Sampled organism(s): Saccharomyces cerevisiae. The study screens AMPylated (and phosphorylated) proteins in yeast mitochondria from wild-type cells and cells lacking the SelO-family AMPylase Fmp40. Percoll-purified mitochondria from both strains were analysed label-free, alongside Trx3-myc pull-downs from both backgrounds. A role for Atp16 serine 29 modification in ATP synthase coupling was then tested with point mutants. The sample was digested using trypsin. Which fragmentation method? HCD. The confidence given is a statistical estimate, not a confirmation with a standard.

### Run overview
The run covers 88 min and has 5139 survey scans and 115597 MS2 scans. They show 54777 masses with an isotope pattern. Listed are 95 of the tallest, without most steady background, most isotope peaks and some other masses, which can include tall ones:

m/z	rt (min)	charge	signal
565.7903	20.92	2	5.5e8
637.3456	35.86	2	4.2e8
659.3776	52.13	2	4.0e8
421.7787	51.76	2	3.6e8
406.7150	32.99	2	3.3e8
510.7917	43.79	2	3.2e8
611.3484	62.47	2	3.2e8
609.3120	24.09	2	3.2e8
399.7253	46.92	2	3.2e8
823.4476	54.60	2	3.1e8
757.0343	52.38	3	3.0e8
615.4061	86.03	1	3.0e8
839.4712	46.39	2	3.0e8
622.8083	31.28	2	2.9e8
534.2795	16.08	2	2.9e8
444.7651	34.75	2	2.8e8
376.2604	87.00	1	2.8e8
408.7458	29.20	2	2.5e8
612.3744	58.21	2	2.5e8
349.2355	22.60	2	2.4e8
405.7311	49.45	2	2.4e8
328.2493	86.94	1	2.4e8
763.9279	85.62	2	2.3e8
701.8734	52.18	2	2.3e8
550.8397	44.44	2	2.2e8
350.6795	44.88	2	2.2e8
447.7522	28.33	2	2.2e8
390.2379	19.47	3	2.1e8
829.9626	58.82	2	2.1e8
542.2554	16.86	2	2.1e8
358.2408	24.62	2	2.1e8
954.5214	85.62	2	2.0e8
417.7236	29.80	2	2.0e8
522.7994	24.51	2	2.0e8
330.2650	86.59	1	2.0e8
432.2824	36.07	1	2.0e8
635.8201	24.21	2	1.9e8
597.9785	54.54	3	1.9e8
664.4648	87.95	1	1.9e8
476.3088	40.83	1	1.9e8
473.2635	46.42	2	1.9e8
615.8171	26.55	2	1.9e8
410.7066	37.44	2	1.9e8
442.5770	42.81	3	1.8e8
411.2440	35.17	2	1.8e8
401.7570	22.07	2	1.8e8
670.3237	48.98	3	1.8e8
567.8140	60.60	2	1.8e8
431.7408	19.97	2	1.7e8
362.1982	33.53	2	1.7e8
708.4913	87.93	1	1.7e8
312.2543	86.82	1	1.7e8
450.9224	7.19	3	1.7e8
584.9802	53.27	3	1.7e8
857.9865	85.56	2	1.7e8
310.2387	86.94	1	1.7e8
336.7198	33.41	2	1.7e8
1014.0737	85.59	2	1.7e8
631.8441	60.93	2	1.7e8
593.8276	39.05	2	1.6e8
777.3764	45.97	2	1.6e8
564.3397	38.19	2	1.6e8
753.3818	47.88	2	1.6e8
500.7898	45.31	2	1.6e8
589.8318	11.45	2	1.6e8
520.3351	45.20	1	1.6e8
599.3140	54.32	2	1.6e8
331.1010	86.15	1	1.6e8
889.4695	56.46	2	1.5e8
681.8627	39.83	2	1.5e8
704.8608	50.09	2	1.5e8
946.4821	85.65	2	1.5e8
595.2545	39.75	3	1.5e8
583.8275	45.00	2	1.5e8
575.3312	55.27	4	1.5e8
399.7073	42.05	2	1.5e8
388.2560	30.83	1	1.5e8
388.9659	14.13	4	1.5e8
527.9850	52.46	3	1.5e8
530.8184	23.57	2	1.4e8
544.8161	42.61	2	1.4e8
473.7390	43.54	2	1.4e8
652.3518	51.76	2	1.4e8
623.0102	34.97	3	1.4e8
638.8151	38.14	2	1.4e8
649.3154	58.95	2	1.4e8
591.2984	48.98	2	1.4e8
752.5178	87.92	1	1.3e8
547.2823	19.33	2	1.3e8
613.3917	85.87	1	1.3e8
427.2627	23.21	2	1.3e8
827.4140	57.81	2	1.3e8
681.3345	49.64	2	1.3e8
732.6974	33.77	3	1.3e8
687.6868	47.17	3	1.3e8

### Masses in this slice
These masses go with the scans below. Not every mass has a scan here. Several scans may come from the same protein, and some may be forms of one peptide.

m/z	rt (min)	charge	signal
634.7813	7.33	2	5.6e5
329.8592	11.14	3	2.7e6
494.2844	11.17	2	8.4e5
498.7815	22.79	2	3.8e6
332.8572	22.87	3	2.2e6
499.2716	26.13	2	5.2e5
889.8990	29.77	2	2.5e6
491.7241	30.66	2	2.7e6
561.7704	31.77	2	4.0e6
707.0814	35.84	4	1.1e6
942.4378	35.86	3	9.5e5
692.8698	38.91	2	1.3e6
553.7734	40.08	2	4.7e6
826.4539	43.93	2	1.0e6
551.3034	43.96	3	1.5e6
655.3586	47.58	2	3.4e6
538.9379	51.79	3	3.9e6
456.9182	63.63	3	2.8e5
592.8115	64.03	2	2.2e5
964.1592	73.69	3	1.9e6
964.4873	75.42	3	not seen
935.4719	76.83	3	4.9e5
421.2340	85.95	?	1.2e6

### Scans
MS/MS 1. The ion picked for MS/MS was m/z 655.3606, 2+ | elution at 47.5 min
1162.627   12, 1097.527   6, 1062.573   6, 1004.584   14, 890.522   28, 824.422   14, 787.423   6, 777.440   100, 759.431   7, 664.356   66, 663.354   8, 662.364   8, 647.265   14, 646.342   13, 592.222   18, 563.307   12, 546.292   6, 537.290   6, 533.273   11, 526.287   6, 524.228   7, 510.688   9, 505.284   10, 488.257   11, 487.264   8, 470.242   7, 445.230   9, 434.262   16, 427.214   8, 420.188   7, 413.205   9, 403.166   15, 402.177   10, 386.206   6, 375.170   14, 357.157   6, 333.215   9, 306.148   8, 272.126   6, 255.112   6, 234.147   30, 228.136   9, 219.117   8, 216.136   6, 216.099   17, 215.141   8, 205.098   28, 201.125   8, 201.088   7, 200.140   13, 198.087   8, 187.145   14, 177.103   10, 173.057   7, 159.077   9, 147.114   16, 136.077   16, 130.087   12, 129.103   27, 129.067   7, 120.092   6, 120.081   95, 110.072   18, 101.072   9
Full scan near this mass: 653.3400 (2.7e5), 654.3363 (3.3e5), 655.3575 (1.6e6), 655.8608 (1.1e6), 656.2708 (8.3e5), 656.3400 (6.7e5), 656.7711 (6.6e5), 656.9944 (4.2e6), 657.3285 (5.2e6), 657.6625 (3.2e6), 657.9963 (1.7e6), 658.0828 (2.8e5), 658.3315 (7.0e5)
Interpreted peaks:
147.11  y(1)
234.15  y(2)
333.22  y(3)
434.26  y(4)
563.31  y(5)
664.36  y(6)
777.44  y(7)
890.52  y(8)
1162.63  y(11)
205.10  b(2)
306.15  b(3)
420.19  b(4)
533.27  b(5)
129.10  y(1)-H2O
130.09  y(1)-NH3
216.14  y(2)-H2O
759.43  y(7)-H2O
402.18  b(4)-H2O
403.17  b(4)-NH3
177.10  a(2)
505.28  a(5)
159.08  GT internal
187.15  IT-CO internal
198.09  TN-H2O internal
200.14  NI-CO internal
201.13  TV internal
215.14  IT internal
216.10  TN internal
228.14  NI internal
386.21  GTNI internal
445.23  ITET internal
120.08  imm(F)
Best match: FGTNIITETVSK (highly likely)

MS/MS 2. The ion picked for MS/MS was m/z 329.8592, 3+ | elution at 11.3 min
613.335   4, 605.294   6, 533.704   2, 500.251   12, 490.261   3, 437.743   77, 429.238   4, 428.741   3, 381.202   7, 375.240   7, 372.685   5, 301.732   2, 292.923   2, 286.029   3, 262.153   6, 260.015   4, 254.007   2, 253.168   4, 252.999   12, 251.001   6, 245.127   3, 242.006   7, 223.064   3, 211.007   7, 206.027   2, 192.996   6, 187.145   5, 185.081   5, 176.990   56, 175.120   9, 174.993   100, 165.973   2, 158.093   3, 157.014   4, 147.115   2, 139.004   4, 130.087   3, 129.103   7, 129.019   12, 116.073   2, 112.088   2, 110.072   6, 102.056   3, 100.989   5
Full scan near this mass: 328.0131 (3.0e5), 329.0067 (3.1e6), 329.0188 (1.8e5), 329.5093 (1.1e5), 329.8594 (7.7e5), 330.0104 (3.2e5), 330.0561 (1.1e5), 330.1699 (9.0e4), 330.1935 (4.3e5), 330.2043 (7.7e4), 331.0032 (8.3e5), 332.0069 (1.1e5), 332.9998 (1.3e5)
Interpreted peaks:
175.12  y(1)
262.15  y(2)
375.24  y(3)
490.26  y(4)
605.29  y(5)
381.20  y(6)++
437.74  y(7)++
613.34  b(5)
158.09  y(1)-NH3
245.13  y(2)-NH3
372.69  y(6)-NH3++
428.74  y(7)-H2O++
500.25  LRDD internal
112.09  imm(R-NH3)
Best match: ILRDDISR (almost certain)

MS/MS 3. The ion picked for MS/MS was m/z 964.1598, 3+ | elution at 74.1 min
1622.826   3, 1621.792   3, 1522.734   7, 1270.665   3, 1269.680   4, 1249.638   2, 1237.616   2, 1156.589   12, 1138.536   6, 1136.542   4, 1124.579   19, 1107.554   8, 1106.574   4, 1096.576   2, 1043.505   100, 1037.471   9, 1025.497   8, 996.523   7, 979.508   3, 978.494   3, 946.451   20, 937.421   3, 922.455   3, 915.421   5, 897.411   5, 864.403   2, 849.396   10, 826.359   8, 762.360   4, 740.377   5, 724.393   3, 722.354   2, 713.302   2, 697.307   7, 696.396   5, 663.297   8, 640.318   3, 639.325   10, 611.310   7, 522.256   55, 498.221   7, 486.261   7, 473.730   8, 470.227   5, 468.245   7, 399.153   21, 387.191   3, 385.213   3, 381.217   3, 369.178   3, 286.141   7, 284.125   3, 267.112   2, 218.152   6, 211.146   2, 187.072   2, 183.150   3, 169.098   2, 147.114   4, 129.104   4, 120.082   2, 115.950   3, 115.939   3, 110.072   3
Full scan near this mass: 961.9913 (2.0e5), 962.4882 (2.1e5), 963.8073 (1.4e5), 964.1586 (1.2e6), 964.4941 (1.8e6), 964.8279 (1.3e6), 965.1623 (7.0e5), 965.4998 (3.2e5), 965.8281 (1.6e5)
Interpreted peaks:
147.11  y(1)
218.15  y(2)
663.30  y(6)
762.36  y(7)
849.40  y(8)
946.45  y(9)
473.73  y(9)++
1043.51  y(10)
522.26  y(10)++
1156.59  y(11)
1269.68  y(12)
187.07  b(2)
286.14  b(3)
385.21  b(4)
486.26  b(5)
696.40  b(7)
996.52  b(9)
1124.58  b(10)
1522.73  b(14)
1621.79  b(15)
129.10  y(1)-H2O
1025.50  y(10)-H2O
468.25  b(5)-H2O
1106.57  b(10)-H2O
1107.55  b(10)-NH3
169.10  PA internal
183.15  PI-CO internal
211.15  PI internal
284.13  PAD internal
381.22  PPSV internal
399.15  PADD internal
498.22  PADDV internal
611.31  PADDVI internal
639.33  PINWQ internal
Best match: EGVVTPINWQPADDVIIPPSVSNDEAK (almost certain)

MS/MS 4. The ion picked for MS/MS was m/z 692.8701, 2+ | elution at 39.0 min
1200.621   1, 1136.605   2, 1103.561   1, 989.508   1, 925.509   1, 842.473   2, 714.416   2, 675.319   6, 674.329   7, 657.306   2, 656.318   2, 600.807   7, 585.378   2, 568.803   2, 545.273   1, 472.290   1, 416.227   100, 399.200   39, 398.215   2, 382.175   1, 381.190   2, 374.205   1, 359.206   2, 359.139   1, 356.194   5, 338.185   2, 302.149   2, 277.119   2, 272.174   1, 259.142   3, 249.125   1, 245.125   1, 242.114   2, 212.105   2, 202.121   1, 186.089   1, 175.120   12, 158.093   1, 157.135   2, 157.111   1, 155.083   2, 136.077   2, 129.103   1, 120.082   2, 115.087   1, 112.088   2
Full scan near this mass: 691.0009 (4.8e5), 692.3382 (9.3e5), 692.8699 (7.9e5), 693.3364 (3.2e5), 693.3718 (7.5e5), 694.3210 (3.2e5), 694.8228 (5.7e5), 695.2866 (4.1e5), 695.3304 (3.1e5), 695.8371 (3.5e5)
Interpreted peaks:
175.12  y(1)
272.17  y(2)
359.21  y(3)
472.29  y(4)
585.38  y(5)
714.42  y(6)
842.47  y(7)
989.51  y(8)
1103.56  y(9)
1200.62  y(10)
600.81  y(10)++
157.11  y(1)-H2O
158.09  y(1)-NH3
925.51  y(8)-CH4SO
1136.61  y(10)-CH4SO
157.14  a(2)
112.09  imm(R-NH3)
Best match: AIPNM(ox)QELLSPR (highly likely)

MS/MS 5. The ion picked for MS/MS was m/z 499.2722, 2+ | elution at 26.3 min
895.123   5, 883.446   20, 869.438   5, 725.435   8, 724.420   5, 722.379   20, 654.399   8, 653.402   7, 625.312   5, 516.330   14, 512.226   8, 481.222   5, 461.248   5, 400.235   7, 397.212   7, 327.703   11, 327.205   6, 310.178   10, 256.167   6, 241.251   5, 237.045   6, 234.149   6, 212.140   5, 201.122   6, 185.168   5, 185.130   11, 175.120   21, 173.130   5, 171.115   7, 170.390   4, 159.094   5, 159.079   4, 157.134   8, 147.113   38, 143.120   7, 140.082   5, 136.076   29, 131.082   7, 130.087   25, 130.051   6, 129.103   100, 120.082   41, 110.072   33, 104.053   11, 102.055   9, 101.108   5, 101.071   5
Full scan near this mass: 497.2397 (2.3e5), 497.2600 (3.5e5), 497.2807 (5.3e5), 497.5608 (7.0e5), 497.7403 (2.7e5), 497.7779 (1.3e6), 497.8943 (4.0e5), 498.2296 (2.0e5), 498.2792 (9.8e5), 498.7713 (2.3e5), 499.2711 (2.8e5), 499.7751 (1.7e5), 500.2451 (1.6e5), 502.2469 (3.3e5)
Interpreted peaks:
147.11  y(1)
234.15  y(2)
397.21  y(3)
512.23  y(4)
625.31  y(5)
722.38  y(6)
869.44  y(7)
129.10  y(1)-H2O
130.09  y(1)-NH3
101.11  a(1)
120.08  imm(F)
136.08  imm(Y)
Best match: KFPLN(deam)YSK (highly likely)

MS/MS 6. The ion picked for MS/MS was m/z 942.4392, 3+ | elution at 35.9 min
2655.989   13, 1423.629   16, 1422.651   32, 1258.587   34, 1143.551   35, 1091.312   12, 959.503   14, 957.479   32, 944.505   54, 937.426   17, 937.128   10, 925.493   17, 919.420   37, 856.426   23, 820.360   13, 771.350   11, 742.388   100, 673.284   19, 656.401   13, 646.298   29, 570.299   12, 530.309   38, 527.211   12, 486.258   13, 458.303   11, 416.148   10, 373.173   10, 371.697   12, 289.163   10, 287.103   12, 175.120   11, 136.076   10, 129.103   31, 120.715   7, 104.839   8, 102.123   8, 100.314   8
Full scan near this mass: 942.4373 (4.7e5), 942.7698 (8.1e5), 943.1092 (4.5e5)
Interpreted peaks:
175.12  y(1)
289.16  y(2)
530.31  y(4)
742.39  y(6)
371.70  y(6)++
856.43  y(7)
957.48  y(8)
1143.55  y(10)
1258.59  y(11)
287.10  b(3)
416.15  b(4)
673.28  b(6)
820.36  b(7)
919.42  b(8)
646.30  b(11)++
527.21  b(5)-NH3
373.17  KED internal
486.26  KEDI internal
136.08  imm(Y)
Best match: DGNEKEFVKEDIYDGETNPDLQNR (almost certain)

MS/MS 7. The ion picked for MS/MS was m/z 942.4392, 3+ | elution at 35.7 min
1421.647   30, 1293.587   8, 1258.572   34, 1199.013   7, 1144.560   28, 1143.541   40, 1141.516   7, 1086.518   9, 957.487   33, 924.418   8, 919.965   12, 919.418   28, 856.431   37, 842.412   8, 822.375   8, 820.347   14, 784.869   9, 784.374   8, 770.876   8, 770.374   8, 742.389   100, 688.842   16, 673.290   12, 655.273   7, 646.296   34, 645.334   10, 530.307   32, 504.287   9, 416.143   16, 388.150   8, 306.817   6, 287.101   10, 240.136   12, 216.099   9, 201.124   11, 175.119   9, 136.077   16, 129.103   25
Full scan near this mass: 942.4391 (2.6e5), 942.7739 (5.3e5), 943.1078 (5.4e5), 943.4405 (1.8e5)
The same precursor as scan 6 and at about the same time. Shared peaks include scan 6's b(11)++, y(1), y(4), y(6), y(7), y(8), y(10) and y(11).
Interpreted peaks:
175.12  y(1)
530.31  y(4)
645.33  y(5)
742.39  y(6)
856.43  y(7)
957.49  y(8)
1086.52  y(9)
1143.54  y(10)
1258.57  y(11)
1421.65  y(12)
287.10  b(3)
416.14  b(4)
673.29  b(6)
820.35  b(7)
919.42  b(8)
646.30  b(11)++
784.37  b(13)++
655.27  b(6)-H2O
388.15  a(4)
216.10  TN internal
504.29  KEFV internal
136.08  imm(Y)
784.87  b(13)++ isotope
Best match: DGNEKEFVKEDIYDGETNPDLQNR (almost certain)

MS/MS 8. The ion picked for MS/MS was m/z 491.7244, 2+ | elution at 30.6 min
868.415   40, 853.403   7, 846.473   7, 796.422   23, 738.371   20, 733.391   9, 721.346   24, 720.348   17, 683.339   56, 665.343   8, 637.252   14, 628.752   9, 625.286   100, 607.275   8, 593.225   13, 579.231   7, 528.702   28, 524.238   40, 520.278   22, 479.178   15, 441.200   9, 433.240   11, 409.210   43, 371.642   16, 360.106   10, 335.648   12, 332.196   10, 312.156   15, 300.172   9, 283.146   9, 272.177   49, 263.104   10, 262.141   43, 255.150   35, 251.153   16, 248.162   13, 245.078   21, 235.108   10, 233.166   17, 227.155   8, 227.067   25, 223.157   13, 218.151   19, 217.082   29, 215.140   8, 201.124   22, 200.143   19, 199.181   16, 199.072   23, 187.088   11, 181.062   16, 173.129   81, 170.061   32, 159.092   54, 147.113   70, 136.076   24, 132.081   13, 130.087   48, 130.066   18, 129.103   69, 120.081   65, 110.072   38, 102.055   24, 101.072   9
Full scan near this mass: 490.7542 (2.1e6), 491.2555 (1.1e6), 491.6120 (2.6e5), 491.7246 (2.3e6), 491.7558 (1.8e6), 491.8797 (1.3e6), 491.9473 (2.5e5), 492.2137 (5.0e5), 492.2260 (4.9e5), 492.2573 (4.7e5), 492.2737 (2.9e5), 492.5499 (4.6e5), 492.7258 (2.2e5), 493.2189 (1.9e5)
Interpreted peaks:
147.11  y(1)
262.14  y(2)
409.21  y(3)
524.24  y(4)
625.29  y(5)
738.37  y(6)
853.40  y(7)
245.08  b(2)
129.10  y(1)-H2O
130.09  y(1)-NH3
607.28  y(5)-H2O
721.35  y(6)-NH3
227.07  b(2)-H2O
441.20  b(4)-H2O
102.06  a(1)
217.08  a(2)
479.18  TDFD internal
120.08  imm(F)
Best match: EDITDFDK (almost certain)

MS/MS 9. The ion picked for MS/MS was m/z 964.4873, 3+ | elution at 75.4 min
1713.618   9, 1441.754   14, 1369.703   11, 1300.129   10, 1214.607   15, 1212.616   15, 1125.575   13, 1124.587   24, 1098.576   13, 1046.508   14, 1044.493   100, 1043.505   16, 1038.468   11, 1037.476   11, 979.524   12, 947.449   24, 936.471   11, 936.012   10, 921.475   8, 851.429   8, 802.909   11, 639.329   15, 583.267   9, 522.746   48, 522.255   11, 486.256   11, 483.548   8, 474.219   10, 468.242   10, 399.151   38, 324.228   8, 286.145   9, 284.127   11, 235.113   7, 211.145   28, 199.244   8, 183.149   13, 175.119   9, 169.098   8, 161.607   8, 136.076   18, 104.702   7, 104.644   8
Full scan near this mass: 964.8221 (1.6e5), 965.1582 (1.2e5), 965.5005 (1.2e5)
Interpreted peaks: none
Best match: none found

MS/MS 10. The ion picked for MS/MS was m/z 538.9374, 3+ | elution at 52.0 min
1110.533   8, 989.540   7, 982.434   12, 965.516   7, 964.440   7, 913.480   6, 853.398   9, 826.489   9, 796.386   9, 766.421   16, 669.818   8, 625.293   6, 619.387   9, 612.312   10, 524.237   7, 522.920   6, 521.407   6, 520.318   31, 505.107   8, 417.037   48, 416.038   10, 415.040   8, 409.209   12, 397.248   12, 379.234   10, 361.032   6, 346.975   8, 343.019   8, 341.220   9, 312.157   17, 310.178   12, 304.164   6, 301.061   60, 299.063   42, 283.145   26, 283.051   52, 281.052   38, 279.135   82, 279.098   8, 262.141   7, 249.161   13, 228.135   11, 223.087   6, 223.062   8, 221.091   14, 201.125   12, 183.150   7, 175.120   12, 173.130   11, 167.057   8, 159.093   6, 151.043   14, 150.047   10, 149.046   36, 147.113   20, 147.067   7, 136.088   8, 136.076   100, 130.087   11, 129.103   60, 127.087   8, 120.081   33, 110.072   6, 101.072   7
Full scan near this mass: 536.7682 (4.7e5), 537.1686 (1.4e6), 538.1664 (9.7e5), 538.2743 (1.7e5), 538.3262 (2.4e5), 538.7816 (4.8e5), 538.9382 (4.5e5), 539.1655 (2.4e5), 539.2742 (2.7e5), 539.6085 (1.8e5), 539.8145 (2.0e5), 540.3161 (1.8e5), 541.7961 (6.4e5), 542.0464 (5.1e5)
Against scan 8, the neutral mass is about 632.36 Da heavier. Recurring here: that scan's y(1), y(2), y(3), y(4) and y(7).
Interpreted peaks:
147.11  y(1)
262.14  y(2)
409.21  y(3)
524.24  y(4)
853.40  y(7)
982.43  y(8)
1110.53  y(9)
612.31  y(10)++
129.10  y(1)-H2O
130.09  y(1)-NH3
964.44  y(8)-H2O
249.16  a(2)
120.08  imm(F)
136.08  imm(Y)
Best match: IYDLKEDITDFDK (almost certain)

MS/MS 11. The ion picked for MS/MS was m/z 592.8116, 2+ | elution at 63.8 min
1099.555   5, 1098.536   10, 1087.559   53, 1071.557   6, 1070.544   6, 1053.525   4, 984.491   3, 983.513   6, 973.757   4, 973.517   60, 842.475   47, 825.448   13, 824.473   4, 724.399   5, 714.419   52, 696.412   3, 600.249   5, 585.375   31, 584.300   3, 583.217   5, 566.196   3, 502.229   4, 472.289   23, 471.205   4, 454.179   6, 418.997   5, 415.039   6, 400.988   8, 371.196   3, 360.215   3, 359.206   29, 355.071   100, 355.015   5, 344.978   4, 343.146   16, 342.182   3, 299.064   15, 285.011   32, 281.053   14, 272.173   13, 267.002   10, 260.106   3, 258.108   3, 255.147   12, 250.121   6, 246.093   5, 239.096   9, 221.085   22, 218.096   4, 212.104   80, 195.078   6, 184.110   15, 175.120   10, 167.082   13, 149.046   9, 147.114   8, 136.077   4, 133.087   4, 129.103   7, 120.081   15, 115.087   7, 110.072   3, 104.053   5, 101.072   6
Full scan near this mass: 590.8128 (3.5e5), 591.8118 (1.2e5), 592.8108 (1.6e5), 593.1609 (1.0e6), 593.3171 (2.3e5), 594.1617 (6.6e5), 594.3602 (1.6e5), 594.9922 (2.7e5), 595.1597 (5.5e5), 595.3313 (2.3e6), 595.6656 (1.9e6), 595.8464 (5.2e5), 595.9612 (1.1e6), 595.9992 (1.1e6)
Relative to scan 4, the neutral mass is about 200.12 Da lighter. Recurring here: scan 4's y(1), y(2), y(3), y(4), y(5), y(6) and y(7).
Interpreted peaks:
175.12  y(1)
272.17  y(2)
359.21  y(3)
472.29  y(4)
585.38  y(5)
714.42  y(6)
842.48  y(7)
973.52  y(8)
1087.56  y(9)
212.10  b(2)
343.15  b(3)
471.21  b(4)
600.25  b(5)
255.15  y(2)-NH3
342.18  y(3)-NH3
696.41  y(6)-H2O
824.47  y(7)-H2O
825.45  y(7)-NH3
1070.54  y(9)-NH3
195.08  b(2)-NH3
454.18  b(4)-NH3
583.22  b(5)-NH3
184.11  a(2)
584.30  prec-NH3++
218.10  NM-CO internal
246.09  NM internal
258.11  QE internal
260.11  MQ internal
371.20  QEL internal
101.07  imm(Q)
104.05  imm(M)
Best match: PNMQELLSPR (almost certain)

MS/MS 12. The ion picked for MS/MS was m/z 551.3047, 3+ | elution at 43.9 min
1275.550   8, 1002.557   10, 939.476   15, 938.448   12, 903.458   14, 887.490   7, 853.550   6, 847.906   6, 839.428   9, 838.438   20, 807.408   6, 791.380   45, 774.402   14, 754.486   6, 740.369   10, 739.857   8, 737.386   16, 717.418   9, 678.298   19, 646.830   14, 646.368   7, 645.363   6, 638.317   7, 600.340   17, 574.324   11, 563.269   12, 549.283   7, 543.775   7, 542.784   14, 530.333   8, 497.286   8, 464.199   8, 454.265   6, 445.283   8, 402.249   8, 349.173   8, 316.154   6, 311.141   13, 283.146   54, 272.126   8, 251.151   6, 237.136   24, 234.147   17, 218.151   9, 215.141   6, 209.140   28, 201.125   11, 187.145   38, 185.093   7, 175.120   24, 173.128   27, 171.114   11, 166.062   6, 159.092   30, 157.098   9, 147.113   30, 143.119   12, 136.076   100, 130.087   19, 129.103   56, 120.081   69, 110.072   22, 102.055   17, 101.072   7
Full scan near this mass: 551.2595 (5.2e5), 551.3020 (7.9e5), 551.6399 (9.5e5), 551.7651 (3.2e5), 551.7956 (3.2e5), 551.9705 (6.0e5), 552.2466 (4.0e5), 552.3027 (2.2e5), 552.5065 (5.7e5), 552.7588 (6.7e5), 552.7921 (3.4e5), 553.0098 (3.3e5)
Interpreted peaks:
147.11  y(1)
218.15  y(2)
445.28  y(4)
574.32  y(5)
737.39  y(6)
838.44  y(7)
939.48  y(8)
215.14  b(2)
600.34  b(5)
129.10  y(1)-H2O
130.09  y(1)-NH3
201.13  y(2)-NH3
646.83  y(11)-NH3++
454.27  b(4)-H2O
187.15  a(2)
101.07  imm(Q)
102.06  imm(E)
136.08  imm(Y)
Best match: TLKEQITTYENLAK (almost certain)
Probable second peptide in the scan: YFLDVDDSK/2 at m/z 551.26, with y(2) 234.15, b(2) 311.14, y(3) 349.17, y(4) 464.20, y(5) 563.27, y(6) 678.30, y(7) 791.38, y(8) 938.45

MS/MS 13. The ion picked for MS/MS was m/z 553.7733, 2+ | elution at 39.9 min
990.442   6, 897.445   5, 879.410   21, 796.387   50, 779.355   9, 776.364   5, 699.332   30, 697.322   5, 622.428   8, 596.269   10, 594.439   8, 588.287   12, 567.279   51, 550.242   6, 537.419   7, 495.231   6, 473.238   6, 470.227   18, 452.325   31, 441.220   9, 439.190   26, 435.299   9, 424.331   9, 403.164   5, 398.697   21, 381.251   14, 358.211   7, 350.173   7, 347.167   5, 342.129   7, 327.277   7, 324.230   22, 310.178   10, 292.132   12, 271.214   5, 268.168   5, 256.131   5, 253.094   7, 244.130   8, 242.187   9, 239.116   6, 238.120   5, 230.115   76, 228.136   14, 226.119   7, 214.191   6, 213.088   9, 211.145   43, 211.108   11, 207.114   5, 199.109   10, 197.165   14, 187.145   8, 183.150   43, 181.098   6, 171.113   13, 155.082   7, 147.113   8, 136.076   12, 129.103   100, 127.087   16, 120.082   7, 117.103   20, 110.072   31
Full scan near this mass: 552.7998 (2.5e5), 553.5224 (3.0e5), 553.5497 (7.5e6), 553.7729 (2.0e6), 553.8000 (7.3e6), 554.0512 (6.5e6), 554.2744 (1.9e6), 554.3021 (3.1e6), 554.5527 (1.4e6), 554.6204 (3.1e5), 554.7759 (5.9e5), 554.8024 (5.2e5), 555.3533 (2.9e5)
Interpreted peaks:
147.11  y(1)
310.18  y(2)
441.22  y(3)
588.29  y(4)
879.41  y(6)
228.14  b(2)
129.10  y(1)-H2O
990.44  y(7)-NH3
211.11  b(2)-NH3
779.36  b(6)-H2O
120.08  imm(F)
136.08  imm(Y)
Best match: VQYQFMYK (highly likely)

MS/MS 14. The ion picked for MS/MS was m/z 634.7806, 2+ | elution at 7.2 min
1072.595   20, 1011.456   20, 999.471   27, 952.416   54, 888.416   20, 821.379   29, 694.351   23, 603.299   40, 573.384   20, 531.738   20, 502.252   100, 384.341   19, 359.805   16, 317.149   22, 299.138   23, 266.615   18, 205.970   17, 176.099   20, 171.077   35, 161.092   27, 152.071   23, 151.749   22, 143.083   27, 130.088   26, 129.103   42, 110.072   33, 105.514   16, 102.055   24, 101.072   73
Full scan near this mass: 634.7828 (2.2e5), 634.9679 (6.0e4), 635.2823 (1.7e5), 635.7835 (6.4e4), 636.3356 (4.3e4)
Interpreted peaks:
502.25  y(4)
603.30  y(5)
821.38  y(7)
952.42  y(8)
317.15  b(3)
129.10  y(1)-H2O
130.09  y(1)-NH3
888.42  y(8)-CH4SO
531.74  y(9)-H2O++
171.08  b(2)-H2O
299.14  b(3)-H2O
161.09  a(2)
101.07  imm(Q)
102.06  imm(E)
Best match: STQMAM(ox)TPEEK (highly likely)

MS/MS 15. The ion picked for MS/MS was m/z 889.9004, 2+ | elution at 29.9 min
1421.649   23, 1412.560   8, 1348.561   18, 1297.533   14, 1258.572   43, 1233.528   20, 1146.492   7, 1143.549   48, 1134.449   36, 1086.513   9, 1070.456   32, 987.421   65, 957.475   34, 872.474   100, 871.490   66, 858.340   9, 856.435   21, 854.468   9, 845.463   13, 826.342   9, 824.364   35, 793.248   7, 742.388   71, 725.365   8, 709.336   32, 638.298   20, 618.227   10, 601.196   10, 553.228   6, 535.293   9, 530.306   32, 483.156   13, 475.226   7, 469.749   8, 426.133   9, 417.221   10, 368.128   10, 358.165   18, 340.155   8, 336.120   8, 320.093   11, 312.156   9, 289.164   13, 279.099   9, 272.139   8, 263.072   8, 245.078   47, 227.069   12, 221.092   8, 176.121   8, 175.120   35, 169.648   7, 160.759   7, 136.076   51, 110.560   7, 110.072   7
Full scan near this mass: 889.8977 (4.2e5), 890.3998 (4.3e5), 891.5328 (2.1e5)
Relative to scan 6, this peptide measures about 1046.51 Da lighter. Recurring here: scan 6's y(1), y(2), y(4), y(6), y(7), y(8), y(10) and y(11).
Interpreted peaks:
175.12  y(1)
289.16  y(2)
417.22  y(3)
530.31  y(4)
742.39  y(6)
856.44  y(7)
957.48  y(8)
1086.51  y(9)
1143.55  y(10)
1258.57  y(11)
1421.65  y(12)
245.08  b(2)
358.17  b(3)
1134.45  b(10)
272.14  y(2)-NH3
725.37  y(6)-NH3
227.07  b(2)-H2O
340.16  b(3)-H2O
279.10  YD internal
336.12  YDG internal
136.08  imm(Y)
176.12  y(1) isotope
Best match: EDIYDGETNPDLQNR (almost certain)

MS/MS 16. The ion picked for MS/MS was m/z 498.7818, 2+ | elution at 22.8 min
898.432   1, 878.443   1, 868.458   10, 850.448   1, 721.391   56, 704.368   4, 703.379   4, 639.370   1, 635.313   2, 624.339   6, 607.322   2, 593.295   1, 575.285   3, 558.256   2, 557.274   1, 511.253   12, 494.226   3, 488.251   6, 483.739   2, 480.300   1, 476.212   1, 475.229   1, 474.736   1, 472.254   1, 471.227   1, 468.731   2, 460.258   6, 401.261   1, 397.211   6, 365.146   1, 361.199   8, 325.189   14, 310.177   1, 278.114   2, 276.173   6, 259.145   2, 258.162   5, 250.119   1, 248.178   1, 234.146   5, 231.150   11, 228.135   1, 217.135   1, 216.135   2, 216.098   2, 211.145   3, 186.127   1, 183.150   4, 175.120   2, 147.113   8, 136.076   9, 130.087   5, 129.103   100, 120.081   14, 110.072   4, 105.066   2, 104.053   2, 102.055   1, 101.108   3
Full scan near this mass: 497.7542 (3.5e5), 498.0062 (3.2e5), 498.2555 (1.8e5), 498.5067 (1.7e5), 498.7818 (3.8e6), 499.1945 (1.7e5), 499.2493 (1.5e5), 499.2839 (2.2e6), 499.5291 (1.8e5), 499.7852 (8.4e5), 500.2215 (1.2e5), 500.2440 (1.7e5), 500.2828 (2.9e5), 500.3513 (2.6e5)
Compared with scan 5, the neutral mass is about 0.98 Da lighter. Recurring here: scan 5's y(1), y(2) and y(3). Moved by the same mass: that scan's y(4) to 511.25, y(5) to 624.34, y(6) to 721.39, y(7) to 868.46.
Interpreted peaks:
147.11  y(1)
234.15  y(2)
397.21  y(3)
511.25  y(4)
624.34  y(5)
721.39  y(6)
361.20  y(6)++
868.46  y(7)
276.17  b(2)
850.45  b(7)
129.10  y(1)-H2O
130.09  y(1)-NH3
216.14  y(2)-H2O
494.23  y(4)-NH3
703.38  y(6)-H2O
704.37  y(6)-NH3
258.16  b(2)-H2O
259.15  b(2)-NH3
101.11  a(1)
248.18  a(2)
183.15  PL-CO internal
211.15  PL internal
228.14  LN internal
250.12  NY-CO internal
278.11  NY internal
325.19  PLN internal
365.15  NYS internal
472.25  FPLN internal
488.25  PLNY internal
575.29  PLNYS internal
120.08  imm(F)
136.08  imm(Y)
Best match: KFPLNYSK (almost certain)

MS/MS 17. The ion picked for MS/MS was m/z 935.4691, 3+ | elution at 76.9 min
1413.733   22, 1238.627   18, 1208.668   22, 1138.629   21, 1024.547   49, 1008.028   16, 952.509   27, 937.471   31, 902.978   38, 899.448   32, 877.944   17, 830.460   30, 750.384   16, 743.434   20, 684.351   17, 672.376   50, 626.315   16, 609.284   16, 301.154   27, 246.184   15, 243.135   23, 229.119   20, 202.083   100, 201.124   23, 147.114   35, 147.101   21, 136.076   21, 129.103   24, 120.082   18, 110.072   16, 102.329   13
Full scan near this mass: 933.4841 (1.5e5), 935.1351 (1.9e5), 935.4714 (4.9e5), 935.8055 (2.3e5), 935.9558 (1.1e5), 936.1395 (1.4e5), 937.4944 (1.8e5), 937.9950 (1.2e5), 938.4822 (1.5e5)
Interpreted peaks:
147.11  y(1)
246.18  y(2)
743.43  y(7)
830.46  y(8)
1024.55  y(10)
1208.67  y(12)
202.08  b(2)
301.15  b(3)
129.10  y(1)-H2O
1008.03  y(19)-NH3++
201.12  VE-CO internal
229.12  VE internal
243.14  LE internal
110.07  imm(H)
120.08  imm(F)
136.08  imm(Y)
Best match: SNVENDLEVN(deam)GLFYAIGHSPATDIVK selected as M+1 (more likely than not); or SNVEN(deam)DLEVNGLFYAIGHSPATDIVK selected as M+1 (less likely)

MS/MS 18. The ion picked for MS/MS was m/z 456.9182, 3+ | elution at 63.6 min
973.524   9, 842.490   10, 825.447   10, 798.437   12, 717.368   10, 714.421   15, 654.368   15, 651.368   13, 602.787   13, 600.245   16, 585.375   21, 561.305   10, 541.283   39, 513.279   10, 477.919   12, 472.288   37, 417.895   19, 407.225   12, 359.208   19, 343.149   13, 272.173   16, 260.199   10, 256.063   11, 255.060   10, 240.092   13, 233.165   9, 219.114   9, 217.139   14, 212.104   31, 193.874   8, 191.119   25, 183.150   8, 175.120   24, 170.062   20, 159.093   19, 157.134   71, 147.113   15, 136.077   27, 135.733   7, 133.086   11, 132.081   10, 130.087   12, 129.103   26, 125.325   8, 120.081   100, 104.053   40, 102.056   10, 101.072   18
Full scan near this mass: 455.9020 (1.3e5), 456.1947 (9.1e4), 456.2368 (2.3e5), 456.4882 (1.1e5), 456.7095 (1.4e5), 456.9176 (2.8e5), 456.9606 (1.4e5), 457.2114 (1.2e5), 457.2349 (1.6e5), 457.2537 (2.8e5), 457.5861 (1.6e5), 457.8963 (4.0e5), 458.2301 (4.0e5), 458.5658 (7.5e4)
Compared with scan 4, this peptide measures about 15.99 Da lighter. The peaks in common include that scan's y(1), y(2), y(3), y(4), y(5), y(6) and y(7). Shifted by that mass: that scan's y(8) to 973.52.
Interpreted peaks:
175.12  y(1)
272.17  y(2)
359.21  y(3)
472.29  y(4)
585.38  y(5)
714.42  y(6)
842.49  y(7)
973.52  y(8)
825.45  y(7)-NH3
157.13  a(2)
343.15  PNM internal
101.07  imm(Q)
102.06  imm(E)
104.05  imm(M)
Best match: AIPNMQELLSPR (almost certain)

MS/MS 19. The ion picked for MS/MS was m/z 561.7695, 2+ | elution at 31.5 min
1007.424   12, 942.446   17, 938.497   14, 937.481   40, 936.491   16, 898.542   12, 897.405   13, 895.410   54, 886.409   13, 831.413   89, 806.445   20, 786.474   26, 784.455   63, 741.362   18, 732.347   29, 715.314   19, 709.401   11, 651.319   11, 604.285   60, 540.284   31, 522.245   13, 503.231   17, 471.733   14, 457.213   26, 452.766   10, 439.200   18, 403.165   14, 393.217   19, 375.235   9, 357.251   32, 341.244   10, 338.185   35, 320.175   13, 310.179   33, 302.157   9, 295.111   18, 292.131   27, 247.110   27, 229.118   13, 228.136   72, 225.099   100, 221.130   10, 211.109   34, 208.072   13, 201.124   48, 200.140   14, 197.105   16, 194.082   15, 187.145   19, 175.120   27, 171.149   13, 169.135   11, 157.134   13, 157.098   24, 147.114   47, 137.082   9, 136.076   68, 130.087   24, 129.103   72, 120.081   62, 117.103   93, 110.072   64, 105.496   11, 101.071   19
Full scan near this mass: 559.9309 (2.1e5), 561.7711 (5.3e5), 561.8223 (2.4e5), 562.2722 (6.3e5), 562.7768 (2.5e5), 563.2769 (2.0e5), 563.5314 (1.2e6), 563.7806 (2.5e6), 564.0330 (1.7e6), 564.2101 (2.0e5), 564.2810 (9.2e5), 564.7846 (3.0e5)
Against scan 13, the neutral mass is about 15.99 Da heavier. Recurring here: scan 13's b(2), y(1) and y(2). Shifted by that mass: that scan's y(3) to 457.21, y(4) to 604.29, y(6) to 895.41.
Interpreted peaks:
147.11  y(1)
310.18  y(2)
457.21  y(3)
604.29  y(4)
732.35  y(5)
895.41  y(6)
228.14  b(2)
129.10  y(1)-H2O
130.09  y(1)-NH3
393.22  y(3)-CH4SO
540.28  y(4)-CH4SO
715.31  y(5)-NH3
831.41  y(6)-CH4SO
211.11  b(2)-NH3
200.14  a(2)
439.20  YQF internal
101.07  imm(Q)
120.08  imm(F)
136.08  imm(Y)
Best match: VQYQFM(ox)YK (almost certain)

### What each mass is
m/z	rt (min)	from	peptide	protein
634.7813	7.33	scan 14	STQMAM(ox)TPEEK	BOL3
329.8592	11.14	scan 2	ILRDDISR	BOL3
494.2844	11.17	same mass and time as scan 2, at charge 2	ILRDDISR	BOL3
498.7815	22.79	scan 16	KFPLNYSK	AIM9
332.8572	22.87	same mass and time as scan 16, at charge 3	KFPLNYSK	AIM9
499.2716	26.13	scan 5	KFPLN(deam)YSK	AIM9
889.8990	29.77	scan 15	EDIYDGETNPDLQNR	AIM9
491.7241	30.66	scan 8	EDITDFDK	AIM9
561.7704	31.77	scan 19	VQYQFM(ox)YK	AIM9
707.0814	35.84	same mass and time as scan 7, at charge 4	DGNEKEFVKEDIYDGETNPDLQNR	AIM9
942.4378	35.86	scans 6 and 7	DGNEKEFVKEDIYDGETNPDLQNR	AIM9
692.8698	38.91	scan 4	AIPNM(ox)QELLSPR	AIM9
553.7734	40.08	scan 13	VQYQFMYK	AIM9
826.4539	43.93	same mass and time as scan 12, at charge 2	TLKEQITTYENLAK	AIM9
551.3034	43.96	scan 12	TLKEQITTYENLAK	AIM9
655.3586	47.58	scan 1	FGTNIITETVSK	TRR2
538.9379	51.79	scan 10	IYDLKEDITDFDK	AIM9
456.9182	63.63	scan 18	AIPNMQELLSPR	AIM9
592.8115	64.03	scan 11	PNMQELLSPR	AIM9
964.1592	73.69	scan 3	EGVVTPINWQPADDVIIPPSVSNDEAK	PRX1
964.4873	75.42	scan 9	unassigned	-
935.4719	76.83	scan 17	SNVENDLEVN(deam)GLFYAIGHSPATDIVK selected as M+1 (uncertain)	TRR2
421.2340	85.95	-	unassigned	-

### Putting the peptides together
- Scans 1 and 17: 2 peptides of Thioredoxin reductase 2, mitochondrial (TRR2, P38816). These scans cover residues 101-112 and 256-281 of its 342 residues.
- Scans 2 and 14: 2 peptides of BolA-like protein 3 (BOL3, P39724). These scans cover residues 30-40 and 92-99 of its 118 residues.
- Scans 4, 5, 6, 7, 8, 10, 11, 12, 13, 15, 16, 18 and 19: 9 peptides of Altered inheritance of mitochondria protein 9, mitochondrial (AIM9, P40053). These scans cover residues 282-305, 376-389, 401-412, 461-473, 480-487 and 560-567 of its 627 residues.